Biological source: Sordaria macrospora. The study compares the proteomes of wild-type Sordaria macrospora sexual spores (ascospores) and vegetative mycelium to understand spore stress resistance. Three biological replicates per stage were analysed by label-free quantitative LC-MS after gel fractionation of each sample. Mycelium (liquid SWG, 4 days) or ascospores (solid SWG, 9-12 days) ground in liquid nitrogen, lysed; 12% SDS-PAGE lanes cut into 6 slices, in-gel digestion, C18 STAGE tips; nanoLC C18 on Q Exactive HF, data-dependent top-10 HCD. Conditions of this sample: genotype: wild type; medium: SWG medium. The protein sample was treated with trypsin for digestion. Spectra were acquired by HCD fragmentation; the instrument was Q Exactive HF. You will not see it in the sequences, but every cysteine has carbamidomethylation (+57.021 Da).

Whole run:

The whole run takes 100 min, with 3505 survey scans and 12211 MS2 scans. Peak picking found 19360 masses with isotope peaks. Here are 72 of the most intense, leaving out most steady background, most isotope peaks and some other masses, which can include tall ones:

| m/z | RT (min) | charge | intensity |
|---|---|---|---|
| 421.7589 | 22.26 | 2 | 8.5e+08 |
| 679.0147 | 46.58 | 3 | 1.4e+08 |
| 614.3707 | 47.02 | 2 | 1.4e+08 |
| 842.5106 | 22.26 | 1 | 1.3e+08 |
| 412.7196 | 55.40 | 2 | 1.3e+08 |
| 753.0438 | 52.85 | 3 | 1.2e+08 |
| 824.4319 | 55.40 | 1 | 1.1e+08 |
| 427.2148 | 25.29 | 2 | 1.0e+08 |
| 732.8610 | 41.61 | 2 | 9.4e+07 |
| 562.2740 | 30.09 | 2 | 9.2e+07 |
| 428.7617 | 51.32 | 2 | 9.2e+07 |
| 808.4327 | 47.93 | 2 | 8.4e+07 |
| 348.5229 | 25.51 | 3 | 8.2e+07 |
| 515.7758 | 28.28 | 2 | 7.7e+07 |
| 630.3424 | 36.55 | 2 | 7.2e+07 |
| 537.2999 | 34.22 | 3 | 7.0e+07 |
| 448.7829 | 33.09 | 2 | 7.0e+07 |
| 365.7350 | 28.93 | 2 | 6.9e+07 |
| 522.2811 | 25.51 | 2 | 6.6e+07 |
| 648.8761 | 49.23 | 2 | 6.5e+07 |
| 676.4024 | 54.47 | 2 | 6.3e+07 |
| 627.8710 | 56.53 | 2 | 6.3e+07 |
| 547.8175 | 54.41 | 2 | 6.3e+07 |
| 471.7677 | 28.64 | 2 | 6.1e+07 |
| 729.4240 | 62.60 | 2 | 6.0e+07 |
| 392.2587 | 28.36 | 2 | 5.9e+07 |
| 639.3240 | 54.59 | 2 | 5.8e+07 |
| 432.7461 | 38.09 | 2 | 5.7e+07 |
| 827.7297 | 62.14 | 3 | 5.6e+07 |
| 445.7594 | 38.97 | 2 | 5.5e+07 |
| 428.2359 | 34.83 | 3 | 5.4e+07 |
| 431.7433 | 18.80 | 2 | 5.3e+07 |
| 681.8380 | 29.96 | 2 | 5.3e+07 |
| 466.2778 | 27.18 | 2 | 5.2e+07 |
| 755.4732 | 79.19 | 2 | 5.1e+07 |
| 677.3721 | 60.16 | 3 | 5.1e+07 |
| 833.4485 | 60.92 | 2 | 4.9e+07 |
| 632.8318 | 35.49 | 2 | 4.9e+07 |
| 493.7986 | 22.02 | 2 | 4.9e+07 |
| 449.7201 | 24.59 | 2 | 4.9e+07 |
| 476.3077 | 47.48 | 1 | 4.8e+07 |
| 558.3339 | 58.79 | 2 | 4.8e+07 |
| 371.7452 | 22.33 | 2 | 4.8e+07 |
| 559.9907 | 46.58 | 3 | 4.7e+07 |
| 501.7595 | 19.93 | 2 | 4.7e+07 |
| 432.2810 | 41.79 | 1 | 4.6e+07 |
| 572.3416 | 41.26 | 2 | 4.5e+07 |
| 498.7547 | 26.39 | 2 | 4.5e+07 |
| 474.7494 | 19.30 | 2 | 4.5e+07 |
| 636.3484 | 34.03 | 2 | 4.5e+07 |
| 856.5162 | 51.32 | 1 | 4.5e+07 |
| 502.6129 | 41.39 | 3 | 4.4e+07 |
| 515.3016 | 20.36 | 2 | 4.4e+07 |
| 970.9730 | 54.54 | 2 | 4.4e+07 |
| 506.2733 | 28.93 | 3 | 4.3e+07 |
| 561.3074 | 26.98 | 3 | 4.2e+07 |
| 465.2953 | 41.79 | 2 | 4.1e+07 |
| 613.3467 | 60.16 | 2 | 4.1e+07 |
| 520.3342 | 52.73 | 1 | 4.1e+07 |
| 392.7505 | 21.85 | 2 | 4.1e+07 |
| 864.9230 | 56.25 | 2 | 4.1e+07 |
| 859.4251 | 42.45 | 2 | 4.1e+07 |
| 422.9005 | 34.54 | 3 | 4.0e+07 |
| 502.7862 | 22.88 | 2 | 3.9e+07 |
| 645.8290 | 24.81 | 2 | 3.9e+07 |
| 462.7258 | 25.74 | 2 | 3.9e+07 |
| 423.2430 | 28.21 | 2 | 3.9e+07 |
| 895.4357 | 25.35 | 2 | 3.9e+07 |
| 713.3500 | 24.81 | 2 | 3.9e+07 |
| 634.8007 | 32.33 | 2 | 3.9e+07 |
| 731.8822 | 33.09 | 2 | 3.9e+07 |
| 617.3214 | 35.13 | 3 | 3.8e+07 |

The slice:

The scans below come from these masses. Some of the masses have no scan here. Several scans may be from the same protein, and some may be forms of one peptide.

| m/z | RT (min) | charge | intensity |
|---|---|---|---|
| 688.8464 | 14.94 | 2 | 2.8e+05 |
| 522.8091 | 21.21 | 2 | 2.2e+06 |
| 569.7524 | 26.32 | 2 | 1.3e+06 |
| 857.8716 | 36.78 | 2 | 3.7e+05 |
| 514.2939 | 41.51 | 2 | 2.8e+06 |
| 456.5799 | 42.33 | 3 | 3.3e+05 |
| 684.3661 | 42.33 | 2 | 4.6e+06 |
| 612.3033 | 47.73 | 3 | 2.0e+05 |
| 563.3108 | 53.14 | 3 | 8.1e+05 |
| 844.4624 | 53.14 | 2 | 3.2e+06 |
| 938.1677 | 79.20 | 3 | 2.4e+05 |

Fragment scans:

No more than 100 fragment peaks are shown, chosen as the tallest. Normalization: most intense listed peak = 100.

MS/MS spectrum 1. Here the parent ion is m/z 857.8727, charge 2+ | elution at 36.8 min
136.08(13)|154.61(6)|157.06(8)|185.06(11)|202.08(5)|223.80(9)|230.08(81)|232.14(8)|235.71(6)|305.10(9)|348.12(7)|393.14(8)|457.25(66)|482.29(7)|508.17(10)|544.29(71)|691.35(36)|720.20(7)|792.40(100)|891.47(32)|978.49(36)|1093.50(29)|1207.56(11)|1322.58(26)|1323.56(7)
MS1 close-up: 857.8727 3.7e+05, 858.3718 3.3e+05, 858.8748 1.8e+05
Proposed peptides:
1) N[Deamidated]NYDNDSVTFSPQGR: likely
2) NN[Deamidated]YDNDSVTFSPQGR: unlikely
The fragments leave the site open.
Protein: Proteasome subunit alpha type (SMACR_06621, A0A8S8ZIE7)
Interpreted peaks, taking the likeliest candidate:
136.08	immonium Y
202.08	a2
230.08	b2
232.14	y2
393.14	b3
457.25	y4
508.17	b4
544.29	y5
691.35	y6
720.20	b6-NH3
792.40	y7
891.47	y8
978.49	y9
1207.56	y11
1322.58	y12

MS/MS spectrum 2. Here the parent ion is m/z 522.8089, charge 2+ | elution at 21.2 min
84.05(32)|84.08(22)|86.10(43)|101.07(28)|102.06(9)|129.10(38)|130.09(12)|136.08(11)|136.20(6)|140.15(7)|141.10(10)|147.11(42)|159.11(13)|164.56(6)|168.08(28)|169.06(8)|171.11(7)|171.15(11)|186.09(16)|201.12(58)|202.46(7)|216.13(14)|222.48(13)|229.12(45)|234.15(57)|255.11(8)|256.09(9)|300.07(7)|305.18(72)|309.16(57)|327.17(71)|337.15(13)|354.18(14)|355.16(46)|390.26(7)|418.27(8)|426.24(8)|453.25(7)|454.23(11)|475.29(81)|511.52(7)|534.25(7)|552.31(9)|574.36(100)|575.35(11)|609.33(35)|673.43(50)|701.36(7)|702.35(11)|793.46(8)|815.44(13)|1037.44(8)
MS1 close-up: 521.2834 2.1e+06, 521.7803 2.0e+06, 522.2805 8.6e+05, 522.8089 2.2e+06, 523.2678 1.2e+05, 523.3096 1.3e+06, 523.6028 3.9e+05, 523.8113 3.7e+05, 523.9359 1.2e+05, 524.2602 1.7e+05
Proposed peptides:
1) QGSVVVGIASK: confident
Protein: Proteasome subunit alpha type (SMACR_06621, A0A8S8ZIE7)
Interpreted peaks:
84.05	immonium Q-NH3
84.08	immonium K-NH3
86.10	immonium L/I
101.07	a1
129.10	y1-H2O
130.09	y1-NH3
147.11	y1
168.08	b2-H2O
169.06	b2-NH3
171.11	int. GI
186.09	b2
216.13	y2-H2O
234.15	y2
255.11	b3-H2O
256.09	b3-NH3
305.18	y3
354.18	b4-H2O
355.16	b4-NH3
418.27	y4
453.25	b5-H2O
454.23	b5-NH3
475.29	y5
552.31	b6-H2O
574.36	y6
609.33	b7-H2O
673.43	y7
793.46	b9-H2O

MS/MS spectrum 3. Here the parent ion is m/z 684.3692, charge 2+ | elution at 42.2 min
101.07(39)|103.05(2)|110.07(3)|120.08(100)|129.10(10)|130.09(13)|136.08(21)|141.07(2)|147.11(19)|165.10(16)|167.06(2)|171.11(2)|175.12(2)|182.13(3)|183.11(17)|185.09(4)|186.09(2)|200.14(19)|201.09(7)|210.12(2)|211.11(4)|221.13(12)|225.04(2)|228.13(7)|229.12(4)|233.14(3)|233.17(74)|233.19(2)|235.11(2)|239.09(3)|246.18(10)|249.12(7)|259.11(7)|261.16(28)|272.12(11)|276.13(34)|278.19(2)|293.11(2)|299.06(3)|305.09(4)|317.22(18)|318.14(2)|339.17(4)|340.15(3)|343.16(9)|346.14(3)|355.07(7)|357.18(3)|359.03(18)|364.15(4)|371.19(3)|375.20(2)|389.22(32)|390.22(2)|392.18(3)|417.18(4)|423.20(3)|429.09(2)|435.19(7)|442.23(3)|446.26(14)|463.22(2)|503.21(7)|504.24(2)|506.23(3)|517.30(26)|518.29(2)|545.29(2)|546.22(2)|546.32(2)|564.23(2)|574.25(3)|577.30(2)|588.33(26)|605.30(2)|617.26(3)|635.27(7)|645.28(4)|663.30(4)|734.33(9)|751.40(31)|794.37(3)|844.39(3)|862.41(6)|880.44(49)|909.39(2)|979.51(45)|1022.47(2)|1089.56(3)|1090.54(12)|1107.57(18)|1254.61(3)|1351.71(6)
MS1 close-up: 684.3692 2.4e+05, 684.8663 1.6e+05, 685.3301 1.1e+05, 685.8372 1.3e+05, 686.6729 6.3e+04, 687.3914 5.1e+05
Proposed peptides:
1) IFQVEYAAEAVK: confident
Protein: Proteasome subunit alpha type (SMACR_06621, A0A8S8ZIE7)
Interpreted peaks:
101.07	immonium Q
120.08	immonium F
129.10	y1-H2O
130.09	y1-NH3
136.08	immonium Y
147.11	y1
171.11	int. AV
200.14	int. QV-CO
201.09	int. AE
211.11	int. VE-H2O
228.13	int. QV
229.12	int. VE
233.17	a2
235.11	int. YA
246.18	y2
261.16	b2
272.12	int. AAE
276.13	int. FQ
293.11	int. EY
317.22	y3
339.17	int. QVE-H2O
343.16	int. AAEA
346.14	int. EYA-H2O
357.18	int. QVE
364.15	int. EYA
371.19	int. AEAV
375.20	int. FQV
389.22	b3
392.18	int. VEY
435.19	int. EYAA
446.26	y4
463.22	int. VEYA
517.30	y5
545.29	y10-H2O²⁺
588.33	y6
751.40	y7
880.44	y8
979.51	y9
1089.56	y10-H2O
1090.54	y10-NH3
1107.57	y10

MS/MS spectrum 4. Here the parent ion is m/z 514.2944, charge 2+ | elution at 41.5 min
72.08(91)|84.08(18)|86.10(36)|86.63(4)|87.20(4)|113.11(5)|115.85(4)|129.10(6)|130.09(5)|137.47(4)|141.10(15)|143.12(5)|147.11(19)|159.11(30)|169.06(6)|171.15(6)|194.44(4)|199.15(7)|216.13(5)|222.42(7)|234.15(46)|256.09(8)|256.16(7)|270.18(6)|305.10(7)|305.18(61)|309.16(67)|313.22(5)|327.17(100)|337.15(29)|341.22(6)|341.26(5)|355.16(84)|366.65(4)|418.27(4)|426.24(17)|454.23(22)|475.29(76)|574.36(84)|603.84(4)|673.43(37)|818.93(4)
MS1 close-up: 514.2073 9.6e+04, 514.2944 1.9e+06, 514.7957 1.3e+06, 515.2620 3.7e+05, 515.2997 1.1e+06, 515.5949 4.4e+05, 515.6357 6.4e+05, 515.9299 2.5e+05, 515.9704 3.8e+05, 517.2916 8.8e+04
Against scan 2, the neutral mass is about 17.03 Da lighter. Recurring here: scan 2's y1, y2, y3, y4, y5, y6 and y7. Moved by the same mass: that scan's b2 to 169.06.
Proposed peptides:
1) [Gln->pyro-Glu]-QGSVVVGIASK: confident
Protein: Proteasome subunit alpha type (SMACR_06621, A0A8S8ZIE7)
Interpreted peaks:
72.08	immonium V
84.08	immonium K-NH3
86.10	immonium L/I
129.10	y1-H2O
130.09	y1-NH3
147.11	y1
169.06	b2
171.15	int. VV-CO
199.15	int. VV
216.13	y2-H2O
234.15	y2
256.09	b3
256.16	int. VVG
270.18	int. VGI
305.18	y3
327.17	a4
337.15	b4-H2O
355.16	b4
418.27	y4
426.24	a5
454.23	b5
475.29	y5
574.36	y6
673.43	y7

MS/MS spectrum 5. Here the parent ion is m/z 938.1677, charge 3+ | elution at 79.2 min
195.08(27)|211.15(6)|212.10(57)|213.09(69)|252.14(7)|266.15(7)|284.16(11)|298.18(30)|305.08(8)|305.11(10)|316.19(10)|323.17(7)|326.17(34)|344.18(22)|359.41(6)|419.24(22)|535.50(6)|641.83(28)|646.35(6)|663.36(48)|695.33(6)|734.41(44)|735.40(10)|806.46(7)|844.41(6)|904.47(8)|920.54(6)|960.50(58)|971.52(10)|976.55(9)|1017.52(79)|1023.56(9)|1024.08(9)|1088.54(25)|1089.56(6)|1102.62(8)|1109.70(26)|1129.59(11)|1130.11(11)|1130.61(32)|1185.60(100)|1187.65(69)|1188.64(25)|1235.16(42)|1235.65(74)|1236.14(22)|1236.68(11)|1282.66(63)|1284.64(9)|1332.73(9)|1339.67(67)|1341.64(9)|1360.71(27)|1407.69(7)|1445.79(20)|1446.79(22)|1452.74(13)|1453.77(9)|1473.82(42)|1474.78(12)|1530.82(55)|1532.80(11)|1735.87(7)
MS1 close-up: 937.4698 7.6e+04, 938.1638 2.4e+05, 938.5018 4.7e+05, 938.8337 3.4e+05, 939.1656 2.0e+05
Proposed peptides:
1) [Acetyl]-TSLPNPDNRPLLIGPPAGPEAPFPFR: confident
Protein: Riboflavin kinase (SMACR_06141, A0A8S8ZJ28)
Interpreted peaks:
211.15	int. LP
212.10	int. PN
213.09	b2-H2O
252.14	int. GPP
266.15	int. PPA
298.18	int. SLP
316.19	a3
323.17	int. GPPA
326.17	b3-H2O
344.18	b3
419.24	y3
641.83	y12²⁺
646.35	y5-NH3
663.36	y5
734.41	y6
960.50	y8
1017.52	y9
1023.56	y19²⁺
1088.54	y10
1129.59	y21²⁺
1185.60	y11
1188.64	b23-H2O²⁺
1235.16	y23²⁺
1235.65	y23²⁺ iso1
1282.66	y12
1332.73	a12
1339.67	y13
1360.71	b12
1452.74	y14
1473.82	b13
1530.82	b14

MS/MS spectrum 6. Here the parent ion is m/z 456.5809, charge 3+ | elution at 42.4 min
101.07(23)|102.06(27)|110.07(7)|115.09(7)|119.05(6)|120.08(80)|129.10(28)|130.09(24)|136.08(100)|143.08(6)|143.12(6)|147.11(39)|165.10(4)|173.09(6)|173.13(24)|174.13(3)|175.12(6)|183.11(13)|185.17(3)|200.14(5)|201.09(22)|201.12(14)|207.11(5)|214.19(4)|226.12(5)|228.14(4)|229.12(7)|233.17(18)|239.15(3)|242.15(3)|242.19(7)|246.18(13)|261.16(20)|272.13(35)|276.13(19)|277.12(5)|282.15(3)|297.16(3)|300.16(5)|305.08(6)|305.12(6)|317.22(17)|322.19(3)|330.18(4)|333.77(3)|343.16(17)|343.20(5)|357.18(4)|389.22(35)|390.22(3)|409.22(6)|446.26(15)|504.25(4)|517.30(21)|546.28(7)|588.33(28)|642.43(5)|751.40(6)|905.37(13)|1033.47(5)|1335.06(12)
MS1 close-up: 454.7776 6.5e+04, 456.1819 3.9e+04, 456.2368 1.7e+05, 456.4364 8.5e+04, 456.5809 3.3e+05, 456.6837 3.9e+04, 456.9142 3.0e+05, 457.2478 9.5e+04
The same neutral mass as scan 3, at another charge and at about the same time. Shared peaks include scan 3's b3, y1, y2, y3, y4, y5, y6 and y7.
Proposed peptides:
1) IFQVEYAAEAVK: confident
Protein: Proteasome subunit alpha type (SMACR_06621, A0A8S8ZIE7)
Interpreted peaks:
101.07	immonium Q
102.06	immonium E
115.09	int. AA-CO
120.08	immonium F
129.10	y1-H2O
130.09	y1-NH3
136.08	immonium Y
143.08	int. AA
147.11	y1
173.09	int. AE-CO
200.14	int. QV-CO
201.09	int. AE
201.12	int. VE-CO
228.14	int. QV
229.12	int. VE
233.17	a2
246.18	y2
261.16	b2
272.13	int. AAE
276.13	int. FQ
282.15	int. EAV-H2O
300.16	int. EAV
317.22	y3
343.16	int. AAEA
357.18	int. QVE
389.22	b3
446.26	y4
504.25	int. FQVE
517.30	y5
588.33	y6
751.40	y7

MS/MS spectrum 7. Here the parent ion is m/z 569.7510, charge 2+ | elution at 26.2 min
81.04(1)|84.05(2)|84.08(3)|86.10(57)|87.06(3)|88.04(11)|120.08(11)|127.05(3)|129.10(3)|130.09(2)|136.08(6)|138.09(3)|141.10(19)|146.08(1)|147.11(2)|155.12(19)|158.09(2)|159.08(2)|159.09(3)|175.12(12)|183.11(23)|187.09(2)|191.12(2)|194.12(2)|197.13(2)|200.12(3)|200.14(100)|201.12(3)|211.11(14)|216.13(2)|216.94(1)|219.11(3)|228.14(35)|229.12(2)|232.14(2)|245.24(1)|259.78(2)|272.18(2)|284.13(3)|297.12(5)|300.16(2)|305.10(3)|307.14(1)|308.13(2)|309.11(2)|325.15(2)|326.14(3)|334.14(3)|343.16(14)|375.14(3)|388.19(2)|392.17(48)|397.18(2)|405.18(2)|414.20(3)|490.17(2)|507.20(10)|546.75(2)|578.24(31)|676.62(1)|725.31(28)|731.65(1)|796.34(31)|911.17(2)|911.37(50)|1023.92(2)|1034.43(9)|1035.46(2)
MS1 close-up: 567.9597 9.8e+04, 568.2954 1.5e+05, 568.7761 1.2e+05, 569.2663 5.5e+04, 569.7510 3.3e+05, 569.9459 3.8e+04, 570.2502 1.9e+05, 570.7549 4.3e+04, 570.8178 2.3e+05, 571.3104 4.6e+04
Proposed peptides:
1) NLDAFADCGR: confident
Protein: Proteasome subunit alpha type (SMACR_06621, A0A8S8ZIE7)
Interpreted peaks:
86.10	immonium L/I
87.06	a1
88.04	immonium D
120.08	immonium F
158.09	y1-NH3
175.12	y1
191.12	int. AF-CO
200.14	a2
201.12	int. LD-CO
211.11	b2-NH3
219.11	int. AF
228.14	b2
229.12	int. LD
232.14	y2
300.16	int. LDA
325.15	b3-H2O
326.14	b3-NH3
334.14	int. DAF
343.16	b3
375.14	y3-NH3
392.17	y3
405.18	int. DAFA
414.20	b4
490.17	y4-NH3
507.20	y4
578.24	y5
725.31	y6
796.34	y7
911.37	y8

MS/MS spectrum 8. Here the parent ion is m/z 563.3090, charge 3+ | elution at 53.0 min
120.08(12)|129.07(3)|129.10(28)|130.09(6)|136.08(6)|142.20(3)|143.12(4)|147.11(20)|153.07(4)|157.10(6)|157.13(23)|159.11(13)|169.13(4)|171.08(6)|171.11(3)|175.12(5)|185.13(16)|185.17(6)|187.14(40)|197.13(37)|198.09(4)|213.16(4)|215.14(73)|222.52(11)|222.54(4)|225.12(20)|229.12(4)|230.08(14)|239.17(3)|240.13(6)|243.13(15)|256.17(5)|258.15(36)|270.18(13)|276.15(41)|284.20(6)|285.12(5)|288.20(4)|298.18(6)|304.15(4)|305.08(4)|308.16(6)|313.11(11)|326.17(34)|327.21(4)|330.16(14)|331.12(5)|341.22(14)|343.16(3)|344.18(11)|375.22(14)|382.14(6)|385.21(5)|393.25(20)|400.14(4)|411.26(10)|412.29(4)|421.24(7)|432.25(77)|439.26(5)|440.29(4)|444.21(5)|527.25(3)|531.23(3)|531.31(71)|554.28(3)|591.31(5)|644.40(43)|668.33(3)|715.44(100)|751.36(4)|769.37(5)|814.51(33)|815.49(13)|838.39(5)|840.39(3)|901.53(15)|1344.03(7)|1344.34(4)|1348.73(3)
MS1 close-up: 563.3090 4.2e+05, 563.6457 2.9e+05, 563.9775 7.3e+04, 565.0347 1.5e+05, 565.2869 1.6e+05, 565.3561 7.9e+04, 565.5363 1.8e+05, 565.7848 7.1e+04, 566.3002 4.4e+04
Proposed peptides:
1) ELTIDNTSVAIVGVEK: confident
Protein: Proteasome subunit alpha type (SMACR_06621, A0A8S8ZIE7)
Interpreted peaks:
129.10	y1-H2O
130.09	y1-NH3
143.12	int. VA-CO
147.11	y1
157.10	int. VG
157.13	int. AI-CO
171.11	int. VA
185.13	int. AI
185.17	int. IV-CO
213.16	int. IV
215.14	a2
225.12	b2-H2O
229.12	int. ID
230.08	int. DN
243.13	b2
256.17	int. VGV
258.15	y2-H2O
270.18	int. IVG
276.15	y2
284.20	int. VAI
313.11	int. DNT-H2O
326.17	b3-H2O
330.16	int. TID
331.12	int. DNT
341.22	int. AIVG
343.16	int. IDN
344.18	b3
375.22	y3
385.21	int. VGVE
432.25	y4
439.26	b4-H2O
444.21	int. TIDN
531.31	y5
554.28	b5-H2O
644.40	y6
668.33	b6-H2O
715.44	y7
769.37	b7-H2O
814.51	y8
901.53	y9

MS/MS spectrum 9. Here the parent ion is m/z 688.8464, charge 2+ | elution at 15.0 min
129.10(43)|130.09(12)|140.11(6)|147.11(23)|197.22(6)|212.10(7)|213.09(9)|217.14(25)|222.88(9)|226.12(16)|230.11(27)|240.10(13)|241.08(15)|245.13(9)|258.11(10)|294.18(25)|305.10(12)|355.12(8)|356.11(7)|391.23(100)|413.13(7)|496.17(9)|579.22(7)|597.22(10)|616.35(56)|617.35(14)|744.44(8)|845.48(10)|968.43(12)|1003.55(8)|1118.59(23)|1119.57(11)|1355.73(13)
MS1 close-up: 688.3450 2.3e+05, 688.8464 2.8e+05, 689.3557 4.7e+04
Proposed peptides:
1) QEDGTTKPQPFK selected as M+1: confident
Protein: Proteasome subunit alpha type (SMACR_06621, A0A8S8ZIE7)
Interpreted peaks:
129.10	y1-H2O
130.09	y1-NH3
147.11	y1
217.14	int. PF-CO
226.12	int. PQ
230.11	a2
240.10	b2-H2O
241.08	b2-NH3
245.13	int. PF
258.11	b2
294.18	y2
355.12	b3-H2O
356.11	b3-NH3
391.23	y3
413.13	b4-NH3
616.35	y5
744.44	y6
845.48	y7
968.43	b9-NH3
1003.55	y9
1118.59	y10

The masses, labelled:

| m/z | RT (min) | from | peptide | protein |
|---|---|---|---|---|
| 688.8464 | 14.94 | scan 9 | QEDGTTKPQPFK selected as M+1 | Proteasome subunit alpha type (A0A8S8ZIE7) |
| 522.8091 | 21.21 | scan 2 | QGSVVVGIASK | Proteasome subunit alpha type (A0A8S8ZIE7) |
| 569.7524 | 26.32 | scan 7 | NLDAFADCGR | Proteasome subunit alpha type (A0A8S8ZIE7) |
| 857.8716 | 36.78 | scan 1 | N[Deamidated]NYDNDSVTFSPQGR (site uncertain) | Proteasome subunit alpha type (A0A8S8ZIE7) |
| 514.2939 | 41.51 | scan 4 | [Gln->pyro-Glu]-QGSVVVGIASK | Proteasome subunit alpha type (A0A8S8ZIE7) |
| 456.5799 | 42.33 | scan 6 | IFQVEYAAEAVK | Proteasome subunit alpha type (A0A8S8ZIE7) |
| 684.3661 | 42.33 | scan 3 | IFQVEYAAEAVK | Proteasome subunit alpha type (A0A8S8ZIE7) |
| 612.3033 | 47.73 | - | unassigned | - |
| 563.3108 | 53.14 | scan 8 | ELTIDNTSVAIVGVEK | Proteasome subunit alpha type (A0A8S8ZIE7) |
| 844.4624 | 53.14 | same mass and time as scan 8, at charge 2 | ELTIDNTSVAIVGVEK | Proteasome subunit alpha type (A0A8S8ZIE7) |
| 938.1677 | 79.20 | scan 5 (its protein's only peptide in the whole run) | [Acetyl]-TSLPNPDNRPLLIGPPAGPEAPFPFR | Riboflavin kinase (A0A8S8ZJ28) (rests on one peptide) |

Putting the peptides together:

- Scans 1, 2, 3, 4, 6, 7, 8 and 9: 6 peptides of Proteasome subunit alpha type (SMACR_06621, A0A8S8ZIE7). These scans cover residues 4-41, 175-184 and 204-231 of its 265 residues.